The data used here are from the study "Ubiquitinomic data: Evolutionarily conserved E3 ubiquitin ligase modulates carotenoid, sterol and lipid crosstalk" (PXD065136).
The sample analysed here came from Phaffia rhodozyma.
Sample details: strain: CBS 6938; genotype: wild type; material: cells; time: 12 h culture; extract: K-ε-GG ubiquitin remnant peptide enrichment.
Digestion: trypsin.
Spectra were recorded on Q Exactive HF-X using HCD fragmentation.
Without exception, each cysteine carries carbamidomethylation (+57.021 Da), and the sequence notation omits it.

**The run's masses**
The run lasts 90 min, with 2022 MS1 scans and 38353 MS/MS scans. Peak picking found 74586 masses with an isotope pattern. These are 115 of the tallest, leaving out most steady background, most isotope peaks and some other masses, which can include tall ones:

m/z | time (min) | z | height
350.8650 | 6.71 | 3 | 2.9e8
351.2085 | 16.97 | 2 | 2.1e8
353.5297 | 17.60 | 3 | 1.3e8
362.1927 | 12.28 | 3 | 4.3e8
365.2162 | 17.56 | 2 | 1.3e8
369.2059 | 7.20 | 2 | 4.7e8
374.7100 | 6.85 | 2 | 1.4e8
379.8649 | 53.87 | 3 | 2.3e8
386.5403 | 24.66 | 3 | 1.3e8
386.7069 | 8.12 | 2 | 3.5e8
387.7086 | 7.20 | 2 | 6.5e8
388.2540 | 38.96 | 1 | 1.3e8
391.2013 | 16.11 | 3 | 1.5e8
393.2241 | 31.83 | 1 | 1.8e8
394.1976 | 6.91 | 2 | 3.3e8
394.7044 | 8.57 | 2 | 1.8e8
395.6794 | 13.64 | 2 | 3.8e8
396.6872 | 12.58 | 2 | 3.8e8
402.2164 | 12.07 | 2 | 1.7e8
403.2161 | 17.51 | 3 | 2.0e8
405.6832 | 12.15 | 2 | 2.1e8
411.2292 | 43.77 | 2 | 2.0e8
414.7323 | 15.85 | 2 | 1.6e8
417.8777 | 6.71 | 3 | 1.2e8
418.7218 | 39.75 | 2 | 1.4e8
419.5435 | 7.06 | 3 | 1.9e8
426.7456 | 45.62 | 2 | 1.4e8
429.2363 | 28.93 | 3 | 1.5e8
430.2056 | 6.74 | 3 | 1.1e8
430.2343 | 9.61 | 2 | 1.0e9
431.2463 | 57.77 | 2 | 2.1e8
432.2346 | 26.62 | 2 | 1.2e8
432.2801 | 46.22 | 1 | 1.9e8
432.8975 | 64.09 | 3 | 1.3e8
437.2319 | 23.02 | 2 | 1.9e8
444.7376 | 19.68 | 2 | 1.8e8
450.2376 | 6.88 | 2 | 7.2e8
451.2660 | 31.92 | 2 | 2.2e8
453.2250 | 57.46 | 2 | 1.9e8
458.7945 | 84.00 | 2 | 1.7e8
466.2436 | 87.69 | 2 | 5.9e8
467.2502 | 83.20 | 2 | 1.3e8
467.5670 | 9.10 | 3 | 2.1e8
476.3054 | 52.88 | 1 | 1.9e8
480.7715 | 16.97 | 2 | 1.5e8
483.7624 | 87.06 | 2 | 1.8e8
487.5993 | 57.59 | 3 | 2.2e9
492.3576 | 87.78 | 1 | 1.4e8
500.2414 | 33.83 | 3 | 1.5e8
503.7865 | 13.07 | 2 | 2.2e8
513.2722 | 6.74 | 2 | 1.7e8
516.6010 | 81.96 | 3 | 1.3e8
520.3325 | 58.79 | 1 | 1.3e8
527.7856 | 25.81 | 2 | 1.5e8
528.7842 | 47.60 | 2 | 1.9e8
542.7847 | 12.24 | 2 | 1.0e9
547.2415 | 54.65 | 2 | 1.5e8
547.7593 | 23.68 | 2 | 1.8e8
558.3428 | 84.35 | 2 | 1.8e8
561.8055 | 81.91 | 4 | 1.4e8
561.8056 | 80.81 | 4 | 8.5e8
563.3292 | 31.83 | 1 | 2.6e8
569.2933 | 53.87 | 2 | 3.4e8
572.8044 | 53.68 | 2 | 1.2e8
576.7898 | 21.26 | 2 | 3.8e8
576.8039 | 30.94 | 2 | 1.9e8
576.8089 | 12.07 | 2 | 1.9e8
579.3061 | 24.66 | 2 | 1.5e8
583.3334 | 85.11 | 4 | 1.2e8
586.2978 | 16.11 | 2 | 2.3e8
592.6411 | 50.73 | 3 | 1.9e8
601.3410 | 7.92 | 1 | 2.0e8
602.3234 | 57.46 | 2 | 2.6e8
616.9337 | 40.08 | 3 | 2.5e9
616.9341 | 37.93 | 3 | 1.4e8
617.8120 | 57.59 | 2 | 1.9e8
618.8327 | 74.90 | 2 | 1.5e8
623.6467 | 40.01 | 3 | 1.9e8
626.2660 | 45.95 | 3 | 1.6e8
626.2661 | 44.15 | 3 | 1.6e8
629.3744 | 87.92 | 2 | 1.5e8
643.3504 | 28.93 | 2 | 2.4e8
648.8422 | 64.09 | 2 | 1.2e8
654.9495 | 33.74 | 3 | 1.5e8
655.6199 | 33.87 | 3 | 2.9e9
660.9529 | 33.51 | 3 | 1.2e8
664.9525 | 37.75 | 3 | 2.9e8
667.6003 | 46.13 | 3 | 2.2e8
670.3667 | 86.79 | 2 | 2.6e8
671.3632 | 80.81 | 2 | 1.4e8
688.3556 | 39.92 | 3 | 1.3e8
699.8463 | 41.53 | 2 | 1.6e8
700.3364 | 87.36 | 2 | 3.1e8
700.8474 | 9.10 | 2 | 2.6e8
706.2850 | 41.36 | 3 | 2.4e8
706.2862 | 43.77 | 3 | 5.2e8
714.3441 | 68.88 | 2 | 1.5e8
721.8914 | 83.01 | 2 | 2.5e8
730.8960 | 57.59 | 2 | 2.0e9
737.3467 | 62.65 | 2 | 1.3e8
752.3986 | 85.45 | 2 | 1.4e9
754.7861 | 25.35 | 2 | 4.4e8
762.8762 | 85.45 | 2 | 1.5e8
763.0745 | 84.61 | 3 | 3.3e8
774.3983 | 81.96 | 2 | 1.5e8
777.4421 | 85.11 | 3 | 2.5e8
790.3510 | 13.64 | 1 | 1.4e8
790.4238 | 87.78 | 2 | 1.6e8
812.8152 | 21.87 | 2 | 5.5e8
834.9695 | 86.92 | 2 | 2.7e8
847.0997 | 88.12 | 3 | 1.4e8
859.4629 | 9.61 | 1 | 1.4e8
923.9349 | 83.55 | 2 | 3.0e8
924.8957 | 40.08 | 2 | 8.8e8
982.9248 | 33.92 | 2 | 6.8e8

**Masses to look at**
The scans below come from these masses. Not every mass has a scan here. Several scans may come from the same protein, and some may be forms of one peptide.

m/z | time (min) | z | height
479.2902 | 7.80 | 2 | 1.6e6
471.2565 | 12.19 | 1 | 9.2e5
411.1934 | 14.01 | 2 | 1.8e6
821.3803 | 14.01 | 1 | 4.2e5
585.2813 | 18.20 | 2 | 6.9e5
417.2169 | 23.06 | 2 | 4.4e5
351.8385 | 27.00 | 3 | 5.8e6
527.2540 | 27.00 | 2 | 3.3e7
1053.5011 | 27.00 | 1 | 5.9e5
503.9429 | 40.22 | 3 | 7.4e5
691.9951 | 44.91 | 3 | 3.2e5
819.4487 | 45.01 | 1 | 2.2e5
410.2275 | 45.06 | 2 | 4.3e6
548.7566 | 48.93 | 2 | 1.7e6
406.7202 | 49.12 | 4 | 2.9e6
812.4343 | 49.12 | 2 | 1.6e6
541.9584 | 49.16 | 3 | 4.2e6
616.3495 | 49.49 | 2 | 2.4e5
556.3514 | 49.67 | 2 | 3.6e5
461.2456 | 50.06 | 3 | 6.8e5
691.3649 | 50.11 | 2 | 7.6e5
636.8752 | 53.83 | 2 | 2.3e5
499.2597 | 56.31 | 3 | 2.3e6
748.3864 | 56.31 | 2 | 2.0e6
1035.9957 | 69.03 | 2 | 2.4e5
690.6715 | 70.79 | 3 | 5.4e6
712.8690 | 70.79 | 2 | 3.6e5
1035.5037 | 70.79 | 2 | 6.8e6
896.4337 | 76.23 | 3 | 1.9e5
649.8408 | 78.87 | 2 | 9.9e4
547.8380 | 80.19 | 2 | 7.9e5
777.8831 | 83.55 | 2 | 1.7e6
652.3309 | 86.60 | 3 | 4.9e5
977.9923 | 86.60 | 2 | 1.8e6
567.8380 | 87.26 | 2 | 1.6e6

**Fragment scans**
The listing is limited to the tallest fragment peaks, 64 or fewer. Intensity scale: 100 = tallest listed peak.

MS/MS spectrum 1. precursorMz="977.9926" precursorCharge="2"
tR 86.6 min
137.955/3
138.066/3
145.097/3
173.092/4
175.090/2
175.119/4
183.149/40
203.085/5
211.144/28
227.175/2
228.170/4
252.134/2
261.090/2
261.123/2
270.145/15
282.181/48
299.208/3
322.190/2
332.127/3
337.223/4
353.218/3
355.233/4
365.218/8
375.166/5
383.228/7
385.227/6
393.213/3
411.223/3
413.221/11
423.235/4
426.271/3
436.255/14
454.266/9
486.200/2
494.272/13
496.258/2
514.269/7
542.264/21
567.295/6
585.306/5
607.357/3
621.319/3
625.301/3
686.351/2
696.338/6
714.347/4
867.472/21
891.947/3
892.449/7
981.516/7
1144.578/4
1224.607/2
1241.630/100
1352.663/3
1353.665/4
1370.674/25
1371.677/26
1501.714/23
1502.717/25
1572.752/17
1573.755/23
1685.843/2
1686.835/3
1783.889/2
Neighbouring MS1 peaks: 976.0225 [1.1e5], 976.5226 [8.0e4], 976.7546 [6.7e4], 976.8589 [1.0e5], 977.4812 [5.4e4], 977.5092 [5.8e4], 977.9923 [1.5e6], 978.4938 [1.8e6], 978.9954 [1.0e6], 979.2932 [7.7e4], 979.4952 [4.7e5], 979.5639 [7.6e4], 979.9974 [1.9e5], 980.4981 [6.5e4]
Labelled peaks: y1 +R (175.119), y2 +F (322.190), y3 +T (423.235), y4 +A (494.272), y5 +I (607.357), y7 +PY (867.472), y8 +N (981.516), y9 +Y (1144.578), y10 +P (1241.630), y10 2+ (621.319), y11 +E (1370.674), y12 +M (1501.714), y13 +A (1572.752), y14 +I (1685.843), y15 2+ +P (891.947), b2 +TA (173.092), b3 +P (270.145), b4 +I (383.228), b5 +A (454.266), b6 +M (585.306), b7 +E (714.347), y10-NH3 (1224.607), y11-H2O (1352.663), b3-H2O (252.134), b4-H2O (365.218), b5-H2O (436.255), b6-H2O (567.295), b7-H2O (696.338), a2 (145.097), a4 (355.233), a5 (426.271), a7 (686.351), internal AM-CO (175.090), internal PI-CO (183.149), internal AM (203.085), internal PI (211.144), internal ME (261.090), internal PY (261.123), internal API (282.181), internal AME (332.127), internal APIA (353.218), internal PYN (375.166), internal PIAM (413.221), internal PIAME (542.264), y11-H2O isotope (1353.665), y11 isotope (1371.677), y12 isotope (1502.717), y13 isotope (1573.755), y14 isotope (1686.835)
Proposed sequence: TAPIAMEPYNPYIATFR - high

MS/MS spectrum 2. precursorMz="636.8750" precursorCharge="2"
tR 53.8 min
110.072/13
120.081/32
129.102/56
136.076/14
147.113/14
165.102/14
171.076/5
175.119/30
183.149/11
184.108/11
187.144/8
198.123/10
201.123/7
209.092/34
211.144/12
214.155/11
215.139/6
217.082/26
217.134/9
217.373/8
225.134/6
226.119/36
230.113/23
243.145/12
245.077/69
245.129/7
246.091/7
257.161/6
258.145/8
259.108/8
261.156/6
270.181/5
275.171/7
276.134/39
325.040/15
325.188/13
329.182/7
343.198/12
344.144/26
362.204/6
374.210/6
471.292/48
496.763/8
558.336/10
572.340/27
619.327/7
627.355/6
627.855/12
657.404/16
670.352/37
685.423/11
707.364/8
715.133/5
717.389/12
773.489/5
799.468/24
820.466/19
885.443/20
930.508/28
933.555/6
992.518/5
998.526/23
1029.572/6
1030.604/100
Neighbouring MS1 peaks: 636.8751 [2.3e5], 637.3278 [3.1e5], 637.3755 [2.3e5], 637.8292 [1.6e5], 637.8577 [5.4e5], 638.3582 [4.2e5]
Labelled peaks: nothing assigned
Proposed sequence: no reliable match

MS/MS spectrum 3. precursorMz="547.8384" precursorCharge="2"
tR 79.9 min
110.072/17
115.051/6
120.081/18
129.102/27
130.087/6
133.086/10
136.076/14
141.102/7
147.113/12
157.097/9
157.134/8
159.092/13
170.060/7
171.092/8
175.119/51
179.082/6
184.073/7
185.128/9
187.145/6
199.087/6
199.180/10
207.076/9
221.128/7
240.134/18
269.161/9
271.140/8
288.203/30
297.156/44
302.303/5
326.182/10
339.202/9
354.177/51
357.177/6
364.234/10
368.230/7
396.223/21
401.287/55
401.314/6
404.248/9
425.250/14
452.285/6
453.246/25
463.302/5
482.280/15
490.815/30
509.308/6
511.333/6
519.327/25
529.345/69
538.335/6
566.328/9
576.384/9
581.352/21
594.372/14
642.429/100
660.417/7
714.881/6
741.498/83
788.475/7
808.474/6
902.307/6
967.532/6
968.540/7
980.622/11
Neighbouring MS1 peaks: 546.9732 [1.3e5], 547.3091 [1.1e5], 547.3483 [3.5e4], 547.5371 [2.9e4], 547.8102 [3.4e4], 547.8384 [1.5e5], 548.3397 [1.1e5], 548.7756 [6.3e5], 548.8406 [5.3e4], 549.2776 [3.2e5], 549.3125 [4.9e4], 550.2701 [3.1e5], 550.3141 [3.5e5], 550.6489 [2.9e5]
Labelled peaks: y1 +R (175.119), y2 +I (288.203), y3 +L (401.287), y4 +Q (529.345), y5 +L (642.429), y6 +V (741.498), b2 +[Gln->pyro-Glu]-QK[GG] (354.177), b3 +V (453.246), b4 +L (566.328), y4-H2O (511.333), a2 (326.182), a3 (425.250), a4 (538.335)
Proposed sequence: [Gln->pyro-Glu]-QK[GG]VLQLIR - high

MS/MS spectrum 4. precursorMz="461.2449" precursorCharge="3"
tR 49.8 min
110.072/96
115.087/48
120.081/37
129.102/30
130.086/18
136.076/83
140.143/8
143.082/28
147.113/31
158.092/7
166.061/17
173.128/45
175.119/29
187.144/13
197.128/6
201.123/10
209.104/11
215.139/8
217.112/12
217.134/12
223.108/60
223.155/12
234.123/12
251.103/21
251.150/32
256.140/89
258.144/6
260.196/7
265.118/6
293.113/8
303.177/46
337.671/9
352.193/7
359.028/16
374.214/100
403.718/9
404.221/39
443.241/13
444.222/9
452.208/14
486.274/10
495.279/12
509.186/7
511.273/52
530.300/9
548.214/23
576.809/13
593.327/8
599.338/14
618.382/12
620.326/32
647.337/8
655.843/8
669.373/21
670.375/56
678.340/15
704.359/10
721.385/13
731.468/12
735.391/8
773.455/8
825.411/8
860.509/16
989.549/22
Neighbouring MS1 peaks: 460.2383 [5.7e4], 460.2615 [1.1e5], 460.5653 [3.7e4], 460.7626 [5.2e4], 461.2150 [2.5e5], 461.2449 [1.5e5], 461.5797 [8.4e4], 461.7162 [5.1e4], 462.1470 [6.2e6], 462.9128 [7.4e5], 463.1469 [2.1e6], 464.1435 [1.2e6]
Labelled peaks: y1 +K (147.113), y2 +I (260.196), y5 +KET (618.382), y6 +I (731.468), y7 +E (860.509), y8 +E (989.549), y8 2+ (495.279), y9 2+ +Y (576.809), y10 2+ +S (620.326), y11 2+ +A (655.843), b2 +AA (143.082), y1-H2O (129.102), y1-NH3 (130.086), y8-H2O 2+ (486.274), y11-NH3 2+ (647.337), a2 (115.087), internal SYEE (509.186), imm Y (136.076)
Proposed sequence: AASYEEIKETIK - high

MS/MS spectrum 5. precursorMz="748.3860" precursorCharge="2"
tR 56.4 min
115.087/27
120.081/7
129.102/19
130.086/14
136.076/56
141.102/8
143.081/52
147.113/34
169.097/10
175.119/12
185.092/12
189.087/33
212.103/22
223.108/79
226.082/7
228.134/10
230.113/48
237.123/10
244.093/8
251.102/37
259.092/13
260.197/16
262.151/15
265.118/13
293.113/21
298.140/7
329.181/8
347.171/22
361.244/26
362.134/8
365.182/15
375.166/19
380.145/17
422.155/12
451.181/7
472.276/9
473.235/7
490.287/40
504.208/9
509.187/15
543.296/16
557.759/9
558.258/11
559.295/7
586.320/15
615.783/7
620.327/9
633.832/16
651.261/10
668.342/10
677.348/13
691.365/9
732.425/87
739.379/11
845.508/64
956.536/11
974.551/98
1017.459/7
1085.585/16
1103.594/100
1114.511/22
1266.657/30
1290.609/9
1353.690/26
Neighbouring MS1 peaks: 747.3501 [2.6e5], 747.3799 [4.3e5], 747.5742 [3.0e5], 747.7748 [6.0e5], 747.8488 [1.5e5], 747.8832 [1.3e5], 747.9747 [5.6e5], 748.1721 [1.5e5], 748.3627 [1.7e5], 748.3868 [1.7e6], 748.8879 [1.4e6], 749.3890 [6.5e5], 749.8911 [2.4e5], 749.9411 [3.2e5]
Compared with scan 4, the neutral mass is about 114.04 Da heavier. Recurring here: that scan's b2, y1 and y2. Moved by the same mass, divided by the ion's charge: that scan's y5 to 732.425, y6 to 845.508, y7 to 974.551, y8 to 1103.594, y9 2+ to 633.832.
Labelled peaks: y1 +K (147.113), y2 +I (260.197), y3 +T (361.244), y4 +E (490.287), y5 +K[GG] (732.425), y6 +I (845.508), y7 +E (974.551), y8 +E (1103.594), y9 +Y (1266.657), y9 2+ (633.832), y10 +S (1353.690), y10 2+ (677.348), b2 +AA (143.081), b3 +S (230.113), b6 +YEE (651.261), y1-H2O (129.102), y1-NH3 (130.086), y4-H2O (472.276), y7-H2O (956.536), y8-H2O (1085.585), y8-H2O 2+ (543.296), y10-H2O 2+ (668.342), b3-H2O (212.103), b4-H2O (375.166), b5-H2O (504.208), a2 (115.087), p-H2O 2+ (739.379), internal SY-CO (223.108), internal SY (251.102), internal EE (259.092), internal YE-CO (265.118), internal YE (293.113), internal SYE-H2O (362.134), internal SYE (380.145), internal YEE (422.155), internal ASYE (451.181), internal K[GG]ET (473.235), internal SYEE (509.187), internal IK[GG]ET (586.320), imm Y (136.076)
Proposed sequence: AASYEEIK[GG]ETIK - high

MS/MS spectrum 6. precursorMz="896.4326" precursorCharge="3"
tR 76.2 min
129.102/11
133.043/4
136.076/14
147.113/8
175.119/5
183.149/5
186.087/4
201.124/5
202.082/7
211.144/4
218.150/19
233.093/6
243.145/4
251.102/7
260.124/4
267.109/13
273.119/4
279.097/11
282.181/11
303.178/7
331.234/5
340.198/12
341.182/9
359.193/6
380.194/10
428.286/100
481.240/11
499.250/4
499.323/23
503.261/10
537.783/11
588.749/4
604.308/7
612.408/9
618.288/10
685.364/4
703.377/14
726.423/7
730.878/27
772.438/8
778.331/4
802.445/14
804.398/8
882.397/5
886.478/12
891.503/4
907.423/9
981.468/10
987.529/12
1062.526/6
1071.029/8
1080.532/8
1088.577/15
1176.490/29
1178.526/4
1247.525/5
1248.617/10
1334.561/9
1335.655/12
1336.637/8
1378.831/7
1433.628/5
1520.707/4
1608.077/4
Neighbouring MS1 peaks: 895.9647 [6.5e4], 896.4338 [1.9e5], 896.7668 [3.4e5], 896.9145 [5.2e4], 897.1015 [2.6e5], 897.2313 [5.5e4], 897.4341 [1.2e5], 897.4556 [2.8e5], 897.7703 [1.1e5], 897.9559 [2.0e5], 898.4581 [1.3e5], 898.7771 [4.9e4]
Labelled peaks: y1 +K (147.113), y2 +A (218.150), y3 +L (331.234), y4 +P (428.286), y5 +A (499.323), y6 +L (612.408), y7 +C (772.438), y8 +N (886.478), y9 +T (987.529), y10 +T (1088.577), y11 +C (1248.617), y14 +NAS (1520.707), b2 +YD (279.097), b4 +PK[GG] (618.288), b6 +YT (882.397), b7 +V (981.468), b8 +V (1080.532), y1-H2O (129.102), y2-NH3 (201.124), b8-H2O (1062.526), a2 (251.102), internal PL-CO (183.149), internal NA (186.087), internal SN (202.082), internal PL (211.144), internal SNA (273.119), internal LAP (282.181), internal PK[GG] (340.198), internal PK[GG]Y (503.261), internal PK[GG]YT (604.308), internal PK[GG]YTV (703.377), internal PK[GG]YTVV (802.445), imm C(cam) (133.043), imm Y (136.076)
Proposed sequence: YDPK[GG]YTVVSNASCTTNCLAPLAK - high

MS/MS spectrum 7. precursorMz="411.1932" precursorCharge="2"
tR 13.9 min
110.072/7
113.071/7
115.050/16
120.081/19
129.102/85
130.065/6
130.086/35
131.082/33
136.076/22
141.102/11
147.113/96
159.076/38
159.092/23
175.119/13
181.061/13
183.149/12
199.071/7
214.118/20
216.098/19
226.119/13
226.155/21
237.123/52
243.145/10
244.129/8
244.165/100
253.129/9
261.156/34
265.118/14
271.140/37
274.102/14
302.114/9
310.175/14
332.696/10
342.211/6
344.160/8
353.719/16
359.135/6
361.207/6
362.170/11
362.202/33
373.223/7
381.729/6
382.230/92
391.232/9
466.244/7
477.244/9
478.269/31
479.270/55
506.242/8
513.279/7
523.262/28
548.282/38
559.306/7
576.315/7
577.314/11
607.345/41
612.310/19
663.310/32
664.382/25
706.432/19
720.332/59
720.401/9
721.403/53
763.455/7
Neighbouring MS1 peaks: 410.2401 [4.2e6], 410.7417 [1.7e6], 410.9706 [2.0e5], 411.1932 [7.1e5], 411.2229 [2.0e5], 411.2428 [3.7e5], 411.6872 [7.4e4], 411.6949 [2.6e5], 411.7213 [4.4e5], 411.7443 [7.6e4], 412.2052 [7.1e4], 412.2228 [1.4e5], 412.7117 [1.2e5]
Labelled peaks: y1 +K (147.113), y2 +N (261.156), y3 +T (362.202), y4 +W (548.282), y5 +D (663.310), y6 +G (720.332), b2 +TG (159.076), b3 +D (274.102), y1-H2O (129.102), y1-NH3 (130.086), y2-H2O (243.145), y2-NH3 (244.129), a2 (131.082), internal GDW (359.135), imm W (159.092)
Proposed sequence: TGDWTNK - high

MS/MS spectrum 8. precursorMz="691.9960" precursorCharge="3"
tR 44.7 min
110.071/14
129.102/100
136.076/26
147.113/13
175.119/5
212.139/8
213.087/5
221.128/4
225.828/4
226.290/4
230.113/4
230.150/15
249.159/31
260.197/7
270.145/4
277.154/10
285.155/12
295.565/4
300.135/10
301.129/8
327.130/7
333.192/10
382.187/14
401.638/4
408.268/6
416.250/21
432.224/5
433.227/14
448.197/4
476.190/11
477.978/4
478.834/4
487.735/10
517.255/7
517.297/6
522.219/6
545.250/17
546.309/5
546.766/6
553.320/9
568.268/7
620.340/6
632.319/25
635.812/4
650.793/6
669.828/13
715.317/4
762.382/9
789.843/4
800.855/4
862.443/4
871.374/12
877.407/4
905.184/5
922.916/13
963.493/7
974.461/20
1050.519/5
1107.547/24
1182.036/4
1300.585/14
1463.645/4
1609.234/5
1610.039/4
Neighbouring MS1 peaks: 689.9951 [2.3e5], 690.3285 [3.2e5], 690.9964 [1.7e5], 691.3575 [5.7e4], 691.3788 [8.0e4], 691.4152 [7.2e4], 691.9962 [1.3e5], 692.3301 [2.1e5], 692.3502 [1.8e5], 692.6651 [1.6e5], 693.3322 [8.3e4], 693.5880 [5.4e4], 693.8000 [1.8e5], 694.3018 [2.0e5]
Labelled peaks: y1 +K (147.113), y4 +PTA (416.250), y5 +T (517.297), y7 +NM (762.382), y8 +D (877.407), y9 +P (974.461), y9 2+ (487.735), y10 2+ +D (545.250), y12 +PN (1300.585), y12 2+ (650.793), y13 +Y (1463.645), y14 2+ +H (800.855), y16 2+ +PF (922.916), b2 +TK (230.150), y1-H2O (129.102), b2-H2O (212.139), internal PTA (270.145), internal PND (327.130), internal PFH (382.187), internal FHY (448.197), imm H (110.071), imm Y (136.076)
Proposed sequence: TKPFHYPNDPDNMTPTAK - high

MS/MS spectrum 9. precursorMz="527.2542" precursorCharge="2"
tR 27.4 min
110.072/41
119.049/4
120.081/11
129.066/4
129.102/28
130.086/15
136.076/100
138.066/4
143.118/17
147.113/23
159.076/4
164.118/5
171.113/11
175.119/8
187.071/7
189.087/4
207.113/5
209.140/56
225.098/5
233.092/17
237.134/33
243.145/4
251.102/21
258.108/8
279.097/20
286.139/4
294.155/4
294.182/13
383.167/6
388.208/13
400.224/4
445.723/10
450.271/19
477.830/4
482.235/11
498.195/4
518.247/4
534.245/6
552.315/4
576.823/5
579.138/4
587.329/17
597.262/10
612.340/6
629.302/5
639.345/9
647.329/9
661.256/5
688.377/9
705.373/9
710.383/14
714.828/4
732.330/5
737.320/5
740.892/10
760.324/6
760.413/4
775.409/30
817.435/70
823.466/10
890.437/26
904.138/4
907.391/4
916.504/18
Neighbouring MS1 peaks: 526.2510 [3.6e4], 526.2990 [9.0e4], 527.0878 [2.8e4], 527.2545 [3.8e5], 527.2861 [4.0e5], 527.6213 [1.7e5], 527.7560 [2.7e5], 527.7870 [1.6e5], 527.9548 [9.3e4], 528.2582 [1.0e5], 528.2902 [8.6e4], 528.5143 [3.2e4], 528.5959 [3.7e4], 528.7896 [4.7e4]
Labelled peaks: y1 +K (147.113), y2 +F (294.182), y4 +GV (450.271), y5 +H (587.329), y6 +T (688.377), y7 +S (775.409), y7 2+ (388.208), y8 +D (890.437), y8 2+ (445.723), b2 +YD (279.097), b6 (661.256), b7 +V (760.324), b8 +F (907.391), y1-H2O (129.102), y1-NH3 (130.086), a2 (251.102), a7 (732.330), p-H2O 2+ (518.247), internal ST (189.087), internal STHG (383.167), imm H (110.072), imm F (120.081), imm Y (136.076)
Proposed sequence: YDSTHGVFK - high
Likely co-fragmented peptide: HVGLLACQR/2 at m/z 527.29, with y1 (175.119), b2 (237.134), b3 (294.155), y4 (534.245), y5 (647.329), y6 (760.413), y7 (817.435), y8 (916.504)

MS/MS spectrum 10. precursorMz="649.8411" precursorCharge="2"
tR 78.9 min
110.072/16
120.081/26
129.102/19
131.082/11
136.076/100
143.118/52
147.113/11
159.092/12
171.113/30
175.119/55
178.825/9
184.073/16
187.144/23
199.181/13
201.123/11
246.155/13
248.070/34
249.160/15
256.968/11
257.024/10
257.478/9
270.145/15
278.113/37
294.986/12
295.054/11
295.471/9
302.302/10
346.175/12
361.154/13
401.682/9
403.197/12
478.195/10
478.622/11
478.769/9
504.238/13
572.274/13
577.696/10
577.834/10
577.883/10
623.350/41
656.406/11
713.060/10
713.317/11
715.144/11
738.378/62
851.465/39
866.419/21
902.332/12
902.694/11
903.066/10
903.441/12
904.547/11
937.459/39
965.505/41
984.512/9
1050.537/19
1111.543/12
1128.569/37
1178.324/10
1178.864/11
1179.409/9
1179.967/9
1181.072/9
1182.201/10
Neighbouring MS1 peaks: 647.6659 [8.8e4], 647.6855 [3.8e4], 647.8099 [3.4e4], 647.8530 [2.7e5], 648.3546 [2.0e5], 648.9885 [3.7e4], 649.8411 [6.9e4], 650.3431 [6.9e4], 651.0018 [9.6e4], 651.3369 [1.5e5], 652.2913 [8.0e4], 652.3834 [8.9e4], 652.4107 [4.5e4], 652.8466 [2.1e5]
Labelled peaks: y1 +R (175.119), y5 (623.350), y6 +D (738.378), y7 +L (851.465), y8 +N (965.505), y9 +Y (1128.569), b2 +AV (171.113), y9-NH3 (1111.543), a2 (143.118), internal YN (278.113), imm F (120.081), imm Y (136.076)
Proposed sequence: AVYNLDTTFVR - high

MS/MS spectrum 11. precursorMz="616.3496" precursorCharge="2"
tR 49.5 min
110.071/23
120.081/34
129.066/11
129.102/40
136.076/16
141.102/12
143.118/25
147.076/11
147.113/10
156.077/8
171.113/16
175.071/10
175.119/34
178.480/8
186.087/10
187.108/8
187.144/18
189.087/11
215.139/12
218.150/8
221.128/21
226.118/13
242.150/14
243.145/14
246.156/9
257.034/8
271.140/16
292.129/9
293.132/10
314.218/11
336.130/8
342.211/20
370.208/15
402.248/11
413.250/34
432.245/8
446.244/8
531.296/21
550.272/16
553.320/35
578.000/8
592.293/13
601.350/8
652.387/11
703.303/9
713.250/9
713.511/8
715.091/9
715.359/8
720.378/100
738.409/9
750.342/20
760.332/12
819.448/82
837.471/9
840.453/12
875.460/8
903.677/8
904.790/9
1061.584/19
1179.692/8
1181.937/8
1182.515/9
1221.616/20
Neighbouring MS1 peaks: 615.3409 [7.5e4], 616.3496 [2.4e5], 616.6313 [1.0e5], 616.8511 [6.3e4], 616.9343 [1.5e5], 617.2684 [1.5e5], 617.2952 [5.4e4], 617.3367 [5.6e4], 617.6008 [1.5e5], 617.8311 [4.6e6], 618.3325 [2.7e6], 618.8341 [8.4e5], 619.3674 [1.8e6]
Labelled peaks: y1 +R (175.119), y5 (550.272), y7 +GI (720.378), y8 +V (819.448), y9 +K[GG] (1061.584), y9 2+ (531.296), b2 +AV (171.113), b3 +K[GG] (413.250), a2 (143.118), imm F (120.081)
Proposed sequence: AVK[GG]VGINGFGR - high

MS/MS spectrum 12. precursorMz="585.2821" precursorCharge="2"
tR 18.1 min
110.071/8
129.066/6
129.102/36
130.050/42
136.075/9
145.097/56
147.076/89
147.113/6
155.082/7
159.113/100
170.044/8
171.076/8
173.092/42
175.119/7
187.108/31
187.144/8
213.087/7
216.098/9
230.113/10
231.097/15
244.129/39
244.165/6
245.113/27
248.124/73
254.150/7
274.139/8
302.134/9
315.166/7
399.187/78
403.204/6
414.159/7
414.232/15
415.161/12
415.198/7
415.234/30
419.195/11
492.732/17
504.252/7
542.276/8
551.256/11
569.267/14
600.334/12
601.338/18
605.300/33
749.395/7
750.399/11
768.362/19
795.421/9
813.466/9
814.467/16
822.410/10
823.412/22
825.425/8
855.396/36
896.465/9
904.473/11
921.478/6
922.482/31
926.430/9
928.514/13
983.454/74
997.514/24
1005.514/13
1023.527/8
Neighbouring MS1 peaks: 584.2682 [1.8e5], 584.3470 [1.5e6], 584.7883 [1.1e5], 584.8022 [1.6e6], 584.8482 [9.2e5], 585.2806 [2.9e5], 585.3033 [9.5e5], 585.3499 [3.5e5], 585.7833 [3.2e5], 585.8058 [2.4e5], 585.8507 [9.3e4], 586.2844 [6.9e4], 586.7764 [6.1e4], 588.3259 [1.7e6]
Labelled peaks: y1 +R (175.119), y4 +NQS (504.252), y5 +T (605.300), y6 +Y (768.362), y7 +S (855.396), y8 +A (926.430), y9 +G (983.454), b2 +SV (187.108), b3 +G (244.129), b4 +A (315.166), y7-H2O 2+ (419.195), a2 (159.113), internal GAS (216.098), imm Y (136.075)
Proposed sequence: SVGASYTNQSR - high

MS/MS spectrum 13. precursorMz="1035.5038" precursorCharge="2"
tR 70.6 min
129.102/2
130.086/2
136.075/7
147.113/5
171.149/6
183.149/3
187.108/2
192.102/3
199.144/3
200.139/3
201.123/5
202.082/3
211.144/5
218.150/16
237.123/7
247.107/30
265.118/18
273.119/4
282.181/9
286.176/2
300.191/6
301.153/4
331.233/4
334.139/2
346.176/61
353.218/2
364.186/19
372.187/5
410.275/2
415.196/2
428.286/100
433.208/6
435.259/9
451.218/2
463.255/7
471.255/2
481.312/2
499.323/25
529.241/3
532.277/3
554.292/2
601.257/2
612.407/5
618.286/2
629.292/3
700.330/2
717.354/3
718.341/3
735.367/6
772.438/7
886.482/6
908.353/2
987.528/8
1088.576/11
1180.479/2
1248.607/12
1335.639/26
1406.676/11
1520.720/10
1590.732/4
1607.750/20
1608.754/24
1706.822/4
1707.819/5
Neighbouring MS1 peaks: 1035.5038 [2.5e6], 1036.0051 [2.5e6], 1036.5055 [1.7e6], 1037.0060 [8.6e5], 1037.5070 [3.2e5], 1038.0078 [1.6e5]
Compared with scan 6, the neutral mass is about 617.28 Da lighter. Recurring here: that scan's y5, y6, y7, y8, y9, y10, y11 and y14. Moved by the same mass: that scan's b6 to 265.118 (b2 here), b7 to 364.186 (b3 here), b8 to 463.255 (b4 here).
Labelled peaks: y1 +K (147.113), y2 +A (218.150), y3 +L (331.233), y4 +P (428.286), y5 +A (499.323), y6 +L (612.407), y7 +C (772.438), y8 +N (886.482), y9 +T (987.528), y10 +T (1088.576), y11 +C (1248.607), y12 +S (1335.639), y13 +A (1406.676), y14 +N (1520.720), y15 +S (1607.750), y16 +V (1706.822), b2 +YT (265.118), b3 +V (364.186), b4 +V (463.255), b7 +SNA (735.367), y1-H2O (129.102), y1-NH3 (130.086), y2-H2O (200.139), y2-NH3 (201.123), y4-H2O (410.275), y15-NH3 (1590.732), b2-H2O (247.107), b3-H2O (346.176), b5-H2O (532.277), b7-H2O (717.354), b7-NH3 (718.341), a2 (237.123), a4 (435.259), internal VV-CO (171.149), internal PL-CO (183.149), internal VS (187.108), internal VV (199.144), internal SN (202.082), internal PL (211.144), internal SNA (273.119), internal LAP (282.181), internal VVS (286.176), internal TVV (300.191), internal VSN (301.153), internal APLA (353.218), internal VSNA (372.187), imm Y (136.075), y15 isotope (1608.754), y16 isotope (1707.819)
Proposed sequence: YTVVSNASCTTNCLAPLAK - high

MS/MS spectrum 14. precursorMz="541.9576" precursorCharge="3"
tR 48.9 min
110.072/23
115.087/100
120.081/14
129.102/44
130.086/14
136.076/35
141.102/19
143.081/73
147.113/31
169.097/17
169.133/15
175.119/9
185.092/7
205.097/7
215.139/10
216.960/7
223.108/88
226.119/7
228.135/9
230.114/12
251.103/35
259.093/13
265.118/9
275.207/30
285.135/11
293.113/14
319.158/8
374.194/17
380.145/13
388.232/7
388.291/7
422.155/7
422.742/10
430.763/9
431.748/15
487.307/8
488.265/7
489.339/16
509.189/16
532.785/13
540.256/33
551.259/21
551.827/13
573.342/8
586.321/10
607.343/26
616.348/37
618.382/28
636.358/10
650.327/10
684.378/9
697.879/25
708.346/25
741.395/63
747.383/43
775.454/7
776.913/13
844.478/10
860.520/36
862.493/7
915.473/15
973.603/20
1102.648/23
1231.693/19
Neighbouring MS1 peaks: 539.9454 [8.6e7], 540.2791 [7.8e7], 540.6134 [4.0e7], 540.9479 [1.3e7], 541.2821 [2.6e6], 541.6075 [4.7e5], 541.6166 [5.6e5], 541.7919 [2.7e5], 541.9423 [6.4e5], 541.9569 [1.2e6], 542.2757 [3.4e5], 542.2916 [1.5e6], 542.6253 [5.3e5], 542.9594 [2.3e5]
Relative to scan 5, this peptide measures about 128.09 Da heavier. Recurring here: scan 5's b2, b3 and y1. Shifted by that mass: that scan's y2 to 388.291 (y3 here), y3 to 489.339 (y4 here), y4 to 618.382 (y5 here), y5 to 860.520 (y6 here), y6 to 973.603 (y7 here).
Labelled peaks: y1 +K (147.113), y2 +K (275.207), y3 +I (388.291), y4 +T (489.339), y5 +E (618.382), y6 +K[GG] (860.520), y6 2+ (430.763), y7 +I (973.603), y7 2+ (487.307), y8 +E (1102.648), y8 2+ (551.827), y9 +E (1231.693), y9 2+ (616.348), y10 2+ +Y (697.879), y11 2+ +S (741.395), y12 2+ +A (776.913), b2 +AA (143.081), b3 +S (230.114), y1-H2O (129.102), y1-NH3 (130.086), y9-H2O 2+ (607.343), a2 (115.087), internal TI (215.139), internal SY-CO (223.108), internal SY (251.103), internal EE (259.093), internal YE-CO (265.118), internal YE (293.113), internal SYE (380.145), internal YEE (422.155), internal SYEE (509.189), internal IK[GG]ET (586.321), imm Y (136.076)
Proposed sequence: AASYEEIK[GG]ETIKK - high

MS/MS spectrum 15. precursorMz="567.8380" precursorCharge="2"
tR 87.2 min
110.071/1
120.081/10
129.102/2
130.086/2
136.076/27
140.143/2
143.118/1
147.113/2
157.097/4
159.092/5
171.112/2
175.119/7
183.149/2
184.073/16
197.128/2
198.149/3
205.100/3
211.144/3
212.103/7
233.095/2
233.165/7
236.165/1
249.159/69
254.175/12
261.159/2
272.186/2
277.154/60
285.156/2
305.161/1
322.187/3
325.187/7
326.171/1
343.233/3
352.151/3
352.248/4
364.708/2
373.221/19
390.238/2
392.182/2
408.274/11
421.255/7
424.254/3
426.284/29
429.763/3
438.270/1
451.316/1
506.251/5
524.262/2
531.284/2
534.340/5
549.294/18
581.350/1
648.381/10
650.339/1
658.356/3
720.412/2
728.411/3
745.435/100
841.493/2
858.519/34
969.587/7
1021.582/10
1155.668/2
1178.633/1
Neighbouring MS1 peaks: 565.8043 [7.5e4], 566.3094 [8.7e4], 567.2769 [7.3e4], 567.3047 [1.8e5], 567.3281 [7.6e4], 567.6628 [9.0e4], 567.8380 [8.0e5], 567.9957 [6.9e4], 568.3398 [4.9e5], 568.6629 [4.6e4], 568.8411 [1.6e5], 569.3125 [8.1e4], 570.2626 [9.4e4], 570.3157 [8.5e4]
Labelled peaks: y1 +R (175.119), y2 +F (322.187), y3 +V (421.255), y4 +I (534.340), y5 +N (648.381), y6 +P (745.435), y6 2+ (373.221), y7 +L (858.519), y7 2+ (429.763), y8 +Y (1021.582), b2 +IY (277.154), b3 +L (390.238), y2-NH3 (305.161), y6-NH3 (728.411), y6-NH3 2+ (364.708), y7-NH3 (841.493), a2 (249.159), internal LP-CO (183.149), internal LP (211.144), internal PN (212.103), internal LPN (325.187), internal PNIV (424.254), internal LPNI (438.270), imm F (120.081), imm Y (136.076)
Proposed sequence: IYLPNIVFR - high

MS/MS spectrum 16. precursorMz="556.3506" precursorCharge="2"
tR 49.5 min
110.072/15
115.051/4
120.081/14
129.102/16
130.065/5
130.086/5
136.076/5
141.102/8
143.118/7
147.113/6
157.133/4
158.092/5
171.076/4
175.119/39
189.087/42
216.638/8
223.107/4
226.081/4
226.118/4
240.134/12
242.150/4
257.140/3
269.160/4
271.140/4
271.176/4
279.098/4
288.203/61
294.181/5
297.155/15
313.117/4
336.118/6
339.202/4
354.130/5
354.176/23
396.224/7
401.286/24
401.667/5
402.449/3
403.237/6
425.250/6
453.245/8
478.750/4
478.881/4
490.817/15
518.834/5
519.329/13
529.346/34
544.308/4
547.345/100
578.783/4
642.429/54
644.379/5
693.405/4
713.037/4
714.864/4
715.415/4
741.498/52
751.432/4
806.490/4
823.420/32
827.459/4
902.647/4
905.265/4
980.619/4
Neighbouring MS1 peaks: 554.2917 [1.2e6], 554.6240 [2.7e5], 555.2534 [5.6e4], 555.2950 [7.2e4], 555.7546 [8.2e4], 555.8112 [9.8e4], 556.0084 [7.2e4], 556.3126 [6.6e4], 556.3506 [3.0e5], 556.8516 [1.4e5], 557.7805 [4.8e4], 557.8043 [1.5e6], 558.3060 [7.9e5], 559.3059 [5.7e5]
Compared with scan 3, the neutral mass is about 17.02 Da heavier. Shared peaks include that scan's y1, y2, y3, y4, y5 and y6.
Labelled peaks: y1 +R (175.119), y2 +I (288.203), y3 +L (401.286), y4 +Q (529.346), y5 +L (642.429), y6 +V (741.498), y1-NH3 (158.092), y2-NH3 (271.176), b2-NH3 (354.176), b3-NH3 (453.245), b5-H2O (693.405), b6-H2O (806.490), p-H2O 2+ (547.345), internal LQ (242.150)
Proposed sequence: QK[GG]VLQLIR - high

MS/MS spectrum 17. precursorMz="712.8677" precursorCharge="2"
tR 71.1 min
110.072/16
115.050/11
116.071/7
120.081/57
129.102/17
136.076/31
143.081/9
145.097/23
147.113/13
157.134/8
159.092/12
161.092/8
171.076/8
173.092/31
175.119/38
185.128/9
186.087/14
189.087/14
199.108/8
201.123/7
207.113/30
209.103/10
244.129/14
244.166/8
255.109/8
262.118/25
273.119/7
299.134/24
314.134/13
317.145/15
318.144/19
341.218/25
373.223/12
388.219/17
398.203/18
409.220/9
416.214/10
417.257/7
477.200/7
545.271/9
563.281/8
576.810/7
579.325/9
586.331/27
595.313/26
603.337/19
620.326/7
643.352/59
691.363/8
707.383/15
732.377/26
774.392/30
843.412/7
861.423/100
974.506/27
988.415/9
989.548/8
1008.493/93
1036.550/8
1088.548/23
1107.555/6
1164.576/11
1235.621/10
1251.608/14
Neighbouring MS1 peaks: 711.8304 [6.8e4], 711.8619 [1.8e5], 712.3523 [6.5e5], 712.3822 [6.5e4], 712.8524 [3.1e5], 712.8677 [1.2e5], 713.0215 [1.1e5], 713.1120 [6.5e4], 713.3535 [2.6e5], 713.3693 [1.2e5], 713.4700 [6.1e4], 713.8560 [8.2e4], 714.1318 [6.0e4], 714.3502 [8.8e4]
Labelled peaks: nothing assigned
Proposed sequence: no confident match

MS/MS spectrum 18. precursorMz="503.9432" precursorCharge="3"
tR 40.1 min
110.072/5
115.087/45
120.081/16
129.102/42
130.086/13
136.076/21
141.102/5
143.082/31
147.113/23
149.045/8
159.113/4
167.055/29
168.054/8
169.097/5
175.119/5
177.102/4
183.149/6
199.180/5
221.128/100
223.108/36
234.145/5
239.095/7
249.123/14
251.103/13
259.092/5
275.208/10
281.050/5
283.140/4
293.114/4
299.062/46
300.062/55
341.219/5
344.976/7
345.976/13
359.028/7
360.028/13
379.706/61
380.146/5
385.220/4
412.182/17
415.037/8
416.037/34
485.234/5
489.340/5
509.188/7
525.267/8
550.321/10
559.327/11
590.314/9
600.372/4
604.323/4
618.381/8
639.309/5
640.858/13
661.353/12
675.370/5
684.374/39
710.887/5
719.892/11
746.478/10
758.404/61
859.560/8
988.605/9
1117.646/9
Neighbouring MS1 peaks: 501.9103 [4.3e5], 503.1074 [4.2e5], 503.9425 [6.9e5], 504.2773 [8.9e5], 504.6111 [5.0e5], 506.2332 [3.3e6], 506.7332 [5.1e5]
Relative to scan 14, this peptide measures about 114.04 Da lighter. Shared peaks include scan 14's b2, y1, y2, y4 and y5. Shifted by that mass, divided by the ion's charge: scan 14's y6 to 746.478, y7 to 859.560, y8 to 988.605, y9 to 1117.646, y9 2+ to 559.327.
Labelled peaks: y1 +K (147.113), y2 +K (275.208), y4 +TI (489.340), y5 +E (618.381), y6 +K (746.478), y7 +I (859.560), y8 +E (988.605), y9 +E (1117.646), y9 2+ (559.327), y10 2+ +Y (640.858), y11 2+ +S (684.374), y12 2+ +A (719.892), b2 +AA (143.082), y1-H2O (129.102), y1-NH3 (130.086), y5-H2O (600.372), y9-H2O 2+ (550.321), y11-H2O 2+ (675.370), y12-H2O 2+ (710.887), a2 (115.087), internal SYE (380.146), internal SYEE (509.188), imm Y (136.076)
Proposed sequence: AASYEEIKETIKK - high

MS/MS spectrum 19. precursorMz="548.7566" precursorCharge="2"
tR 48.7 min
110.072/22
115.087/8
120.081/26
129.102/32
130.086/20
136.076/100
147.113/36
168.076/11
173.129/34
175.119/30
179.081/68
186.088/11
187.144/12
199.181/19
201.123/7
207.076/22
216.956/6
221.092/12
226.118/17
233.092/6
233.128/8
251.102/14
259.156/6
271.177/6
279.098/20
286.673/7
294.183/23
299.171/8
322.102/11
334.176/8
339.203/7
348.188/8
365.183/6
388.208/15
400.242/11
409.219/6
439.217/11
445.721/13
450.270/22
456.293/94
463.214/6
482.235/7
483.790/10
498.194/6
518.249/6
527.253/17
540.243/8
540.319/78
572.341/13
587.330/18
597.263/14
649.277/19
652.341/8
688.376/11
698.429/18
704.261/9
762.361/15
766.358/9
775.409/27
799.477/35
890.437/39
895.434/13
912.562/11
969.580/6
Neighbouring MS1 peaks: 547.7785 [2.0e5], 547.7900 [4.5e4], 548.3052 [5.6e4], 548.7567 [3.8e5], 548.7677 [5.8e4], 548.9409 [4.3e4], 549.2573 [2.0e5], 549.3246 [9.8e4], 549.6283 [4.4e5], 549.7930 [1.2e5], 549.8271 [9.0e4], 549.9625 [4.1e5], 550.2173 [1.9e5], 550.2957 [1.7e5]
Relative to scan 9, the neutral mass is about 43.00 Da heavier. The peaks in common include scan 9's y2, y4, y5, y6, y7, y7 2+, y8 and y8 2+. Shifted by that mass: scan 9's b2 to 322.102, b6 to 704.261.
Labelled peaks: y1 +K (147.113), y2 +F (294.183), y4 +GV (450.270), y5 +H (587.330), y6 +T (688.376), y7 +S (775.409), y7 2+ (388.208), y8 +D (890.437), y8 2+ (445.721), b1 +[Carbamyl]-Y (207.076), b2 +D (322.102), b6 (704.261), y1-H2O (129.102), y1-NH3 (130.086), a1 (179.081), p-NH3 2+ (540.243), imm H (110.072), imm F (120.081), imm Y (136.076)
Proposed sequence: [Carbamyl]-YDSTHGVFK - fairly high

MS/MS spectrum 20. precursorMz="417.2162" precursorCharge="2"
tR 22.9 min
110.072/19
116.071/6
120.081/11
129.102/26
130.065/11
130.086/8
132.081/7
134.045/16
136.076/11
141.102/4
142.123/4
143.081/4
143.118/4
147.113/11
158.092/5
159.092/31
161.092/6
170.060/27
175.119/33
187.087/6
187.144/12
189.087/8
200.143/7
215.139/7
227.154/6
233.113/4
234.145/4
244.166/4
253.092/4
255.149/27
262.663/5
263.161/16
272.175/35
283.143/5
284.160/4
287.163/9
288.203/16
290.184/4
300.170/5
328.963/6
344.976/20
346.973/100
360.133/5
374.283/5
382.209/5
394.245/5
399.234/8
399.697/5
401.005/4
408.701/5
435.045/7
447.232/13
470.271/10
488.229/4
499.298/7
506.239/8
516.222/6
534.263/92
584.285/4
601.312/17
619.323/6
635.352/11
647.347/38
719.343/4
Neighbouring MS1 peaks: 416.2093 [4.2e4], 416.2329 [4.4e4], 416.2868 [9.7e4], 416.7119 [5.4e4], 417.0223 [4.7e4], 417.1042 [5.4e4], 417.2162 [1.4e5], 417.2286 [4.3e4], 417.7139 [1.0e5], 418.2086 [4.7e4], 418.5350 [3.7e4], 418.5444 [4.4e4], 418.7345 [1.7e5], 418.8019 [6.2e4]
Labelled peaks: y1 +R (175.119), y4 +GQS (447.232), y5 +S (534.263), y6 +L (647.347), b2 +WL (300.170), y1-NH3 (158.092), a2 (272.175), p-NH3 2+ (408.701), imm W (159.092)
Proposed sequence: WLSGQSR - fairly high

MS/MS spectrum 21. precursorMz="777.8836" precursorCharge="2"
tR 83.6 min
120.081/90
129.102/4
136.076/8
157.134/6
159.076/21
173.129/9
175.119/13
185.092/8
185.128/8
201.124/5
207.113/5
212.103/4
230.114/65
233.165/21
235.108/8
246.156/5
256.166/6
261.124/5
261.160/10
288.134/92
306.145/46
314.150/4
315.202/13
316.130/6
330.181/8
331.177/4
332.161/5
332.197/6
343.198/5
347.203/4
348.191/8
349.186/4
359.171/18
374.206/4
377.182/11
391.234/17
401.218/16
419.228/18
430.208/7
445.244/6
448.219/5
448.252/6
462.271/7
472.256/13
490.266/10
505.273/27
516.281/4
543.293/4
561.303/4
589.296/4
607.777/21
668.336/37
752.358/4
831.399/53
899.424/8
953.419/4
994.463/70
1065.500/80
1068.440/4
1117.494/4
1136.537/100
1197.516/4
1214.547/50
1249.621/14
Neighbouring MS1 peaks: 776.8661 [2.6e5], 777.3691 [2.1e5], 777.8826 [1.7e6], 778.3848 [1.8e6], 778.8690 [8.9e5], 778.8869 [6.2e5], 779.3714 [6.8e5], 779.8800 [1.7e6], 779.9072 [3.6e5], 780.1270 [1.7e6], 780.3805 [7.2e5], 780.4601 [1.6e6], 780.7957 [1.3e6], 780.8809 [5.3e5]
Labelled peaks: y1 +R (175.119), y2 +A (246.156), y3 +T (347.203), y4 +T (448.252), y5 +G (505.273), y6 +Y (668.336), y7 +Y (831.399), y8 +Y (994.463), y9 +A (1065.500), y10 +A (1136.537), y11 +I (1249.621), b2 +AS (159.076), b3 +F (306.145), b4 +I (419.228), b5 +A (490.266), b6 +A (561.303), y3-NH3 (330.181), b3-H2O (288.134), b4-H2O (401.218), b5-H2O (472.256), b6-H2O (543.293), a4 (391.234), a5 (462.271), internal IA-CO (157.134), internal IA (185.128), internal SF-CO (207.113), internal FI-CO (233.165), internal SF (235.108), internal IAA (256.166), internal FI (261.160), internal FIA (332.197), internal SFI (348.191), imm F (120.081), imm Y (136.076)
Proposed sequence: ASFIAAYYYGTTAR - high

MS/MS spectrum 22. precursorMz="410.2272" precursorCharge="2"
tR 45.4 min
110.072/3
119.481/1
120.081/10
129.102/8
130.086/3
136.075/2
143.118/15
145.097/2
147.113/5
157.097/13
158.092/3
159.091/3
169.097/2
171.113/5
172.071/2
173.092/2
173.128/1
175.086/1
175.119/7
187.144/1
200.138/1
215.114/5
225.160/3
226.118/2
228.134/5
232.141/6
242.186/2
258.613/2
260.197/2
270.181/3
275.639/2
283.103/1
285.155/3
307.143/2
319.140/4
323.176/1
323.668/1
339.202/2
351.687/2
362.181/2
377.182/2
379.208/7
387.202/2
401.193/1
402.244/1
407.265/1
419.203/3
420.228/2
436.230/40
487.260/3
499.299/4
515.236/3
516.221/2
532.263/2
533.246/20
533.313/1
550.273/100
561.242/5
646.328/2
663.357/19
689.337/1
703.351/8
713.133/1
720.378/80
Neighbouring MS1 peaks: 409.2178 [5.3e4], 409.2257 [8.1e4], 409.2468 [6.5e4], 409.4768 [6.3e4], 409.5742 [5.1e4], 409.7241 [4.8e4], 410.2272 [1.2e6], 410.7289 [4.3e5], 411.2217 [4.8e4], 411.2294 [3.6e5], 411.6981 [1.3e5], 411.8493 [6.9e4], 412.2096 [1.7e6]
Relative to scan 11, the neutral mass is about 412.24 Da lighter. Recurring here: that scan's y1, y5 and y7.
Labelled peaks: y1 +R (175.119), y2 +G (232.141), y3 +F (379.208), y4 +G (436.230), y5 +N (550.273), y5 2+ (275.639), y6 +I (663.357), y7 +G (720.378), b2 +VG (157.097), b3 +I (270.181), y1-NH3 (158.092), y2-NH3 (215.114), y3-NH3 (362.181), y4-NH3 (419.203), y5-NH3 (533.246), y6-NH3 (646.328), y6-NH3 2+ (323.668), y7-NH3 (703.351), a2 (129.102), a3 (242.186), internal GI-CO (143.118), internal GI (171.113), internal NG (172.071), internal IN-CO (200.138), internal IN (228.134), internal GIN (285.155), internal NGF (319.140), imm F (120.081)
Proposed sequence: VGINGFGR - high

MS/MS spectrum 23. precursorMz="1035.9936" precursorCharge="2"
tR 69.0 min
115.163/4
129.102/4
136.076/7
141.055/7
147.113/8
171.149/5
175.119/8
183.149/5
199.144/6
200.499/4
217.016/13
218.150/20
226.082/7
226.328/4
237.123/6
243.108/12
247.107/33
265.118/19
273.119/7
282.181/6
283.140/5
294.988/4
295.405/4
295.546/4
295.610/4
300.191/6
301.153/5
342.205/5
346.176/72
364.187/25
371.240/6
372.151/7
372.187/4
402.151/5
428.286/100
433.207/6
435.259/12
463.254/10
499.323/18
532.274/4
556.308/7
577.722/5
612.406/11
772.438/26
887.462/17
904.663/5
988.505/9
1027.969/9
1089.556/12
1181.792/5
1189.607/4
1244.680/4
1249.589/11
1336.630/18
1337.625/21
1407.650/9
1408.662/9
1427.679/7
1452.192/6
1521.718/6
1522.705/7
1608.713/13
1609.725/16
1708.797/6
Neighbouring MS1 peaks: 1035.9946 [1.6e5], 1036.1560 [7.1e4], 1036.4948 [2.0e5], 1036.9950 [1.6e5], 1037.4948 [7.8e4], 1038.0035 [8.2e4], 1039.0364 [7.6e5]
Against scan 13, this peptide measures about 0.98 Da heavier. Shared peaks include that scan's b3, b4, y1, y2, y4, y5, y6 and y7. Moved by the same mass: scan 13's y8 to 887.462, y9 to 988.505, y10 to 1089.556, y11 to 1249.589, y12 to 1336.630.
Labelled peaks: y1 +K (147.113), y2 +A (218.150), y4 +PL (428.286), y5 +A (499.323), y6 +L (612.406), y7 +C (772.438), y8 +N[Deamidated] (887.462), y9 +T (988.505), y10 +T (1089.556), y11 +C (1249.589), y12 +S (1336.630), y13 +A (1407.650), b2 +YT (265.118), b3 +V (364.187), b4 +V (463.254), y1-H2O (129.102), b2-H2O (247.107), b3-H2O (346.176), b5-H2O (532.274), a2 (237.123), a4 (435.259), internal VV-CO (171.149), internal VV (199.144), internal SNA (273.119), internal LAP (282.181), internal VSN-H2O (283.140), internal TVV (300.191), internal VSN (301.153), internal VSNA (372.187), imm Y (136.076), y12 isotope (1337.625), y13 isotope (1408.662)
Proposed sequence: YTVVSNASCTTN[Deamidated]CLAPLAK - high

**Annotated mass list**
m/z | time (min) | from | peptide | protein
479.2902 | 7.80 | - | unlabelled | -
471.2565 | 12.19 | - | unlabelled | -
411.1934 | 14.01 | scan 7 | TGDWTNK | Large ribosomal subunit protein uL23m (A0A0F7SHD2)
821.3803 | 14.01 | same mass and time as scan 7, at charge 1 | TGDWTNK | Large ribosomal subunit protein uL23m (A0A0F7SHD2)
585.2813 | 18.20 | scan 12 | SVGASYTNQSR | Class E vacuolar protein-sorting machinery protein HSE1 (A0A0F7SVH4)
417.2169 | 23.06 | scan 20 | WLSGQSR | Large ribosomal subunit protein uL23m (A0A0F7SHD2)
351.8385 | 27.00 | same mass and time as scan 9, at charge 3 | YDSTHGVFK | GPD
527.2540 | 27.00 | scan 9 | YDSTHGVFK | GPD
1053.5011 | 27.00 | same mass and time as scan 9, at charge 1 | YDSTHGVFK | GPD
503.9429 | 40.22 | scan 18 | AASYEEIKETIKK | a variant or close relative of GPD
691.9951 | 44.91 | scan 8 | TKPFHYPNDPDNMTPTAK | Large ribosomal subunit protein uL23m (A0A0F7SHD2)
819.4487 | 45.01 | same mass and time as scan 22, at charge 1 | VGINGFGR | GPD
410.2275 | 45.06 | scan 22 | VGINGFGR | GPD
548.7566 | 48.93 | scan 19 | [Carbamyl]-YDSTHGVFK | GPD
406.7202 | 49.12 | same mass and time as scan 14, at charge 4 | AASYEEIK[GG]ETIKK | a variant or close relative of GPD
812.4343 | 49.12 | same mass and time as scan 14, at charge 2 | AASYEEIK[GG]ETIKK | a variant or close relative of GPD
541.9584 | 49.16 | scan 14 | AASYEEIK[GG]ETIKK | a variant or close relative of GPD
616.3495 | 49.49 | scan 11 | AVK[GG]VGINGFGR | GPD
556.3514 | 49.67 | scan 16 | QK[GG]VLQLIR | Class E vacuolar protein-sorting machinery protein HSE1 (A0A0F7SVH4)
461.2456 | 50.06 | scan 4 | AASYEEIKETIK | a variant or close relative of GPD
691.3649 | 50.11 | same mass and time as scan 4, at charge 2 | AASYEEIKETIK | a variant or close relative of GPD
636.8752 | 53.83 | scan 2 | unlabelled | -
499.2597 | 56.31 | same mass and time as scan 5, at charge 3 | AASYEEIK[GG]ETIK | a variant or close relative of GPD
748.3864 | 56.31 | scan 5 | AASYEEIK[GG]ETIK | a variant or close relative of GPD
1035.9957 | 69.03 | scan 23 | YTVVSNASCTTN[Deamidated]CLAPLAK | a variant or close relative of GPD
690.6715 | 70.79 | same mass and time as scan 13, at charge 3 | YTVVSNASCTTNCLAPLAK | a variant or close relative of GPD
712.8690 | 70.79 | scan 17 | unlabelled | -
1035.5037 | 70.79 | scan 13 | YTVVSNASCTTNCLAPLAK | a variant or close relative of GPD
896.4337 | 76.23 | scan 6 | YDPK[GG]YTVVSNASCTTNCLAPLAK | a variant or close relative of GPD
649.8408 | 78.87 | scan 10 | AVYNLDTTFVR | Large ribosomal subunit protein uL23m (A0A0F7SHD2)
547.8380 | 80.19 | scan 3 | [Gln->pyro-Glu]-QK[GG]VLQLIR | Class E vacuolar protein-sorting machinery protein HSE1 (A0A0F7SVH4)
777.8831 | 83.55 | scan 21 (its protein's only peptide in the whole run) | ASFIAAYYYGTTAR | Membrane-associated, eicosanoid/glutathione metabolism (MAPEG) protein (A0A0F7SJL2) (rests on one peptide)
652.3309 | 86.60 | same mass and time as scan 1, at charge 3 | TAPIAMEPYNPYIATFR | Large ribosomal subunit protein uL23m (A0A0F7SHD2)
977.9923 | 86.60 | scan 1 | TAPIAMEPYNPYIATFR | Large ribosomal subunit protein uL23m (A0A0F7SHD2)
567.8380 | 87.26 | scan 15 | IYLPNIVFR | Large ribosomal subunit protein uL23m (A0A0F7SHD2)

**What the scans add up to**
- Scans 1, 7, 8, 10, 15 and 20: 6 peptides of Large ribosomal subunit protein uL23m (A0A0F7SHD2, Phaffia rhodozyma). These scans cover residues 200-206, 212-220, 236-252, 268-278, 294-300 and 311-328 of its 403 residues.
- Scans 3, 12 and 16: 2 peptides of Class E vacuolar protein-sorting machinery protein HSE1 (A0A0F7SVH4, Phaffia rhodozyma). These scans cover residues 108-115 and 188-198 of its 593 residues.
- Scans 4, 5, 6, 9, 11, 13, 14, 18, 19, 22 and 23: 7 peptides of Glyceraldehyde-3-phosphate dehydrogenase (GPD, O13507, Phaffia rhodozyma) or of its close relatives.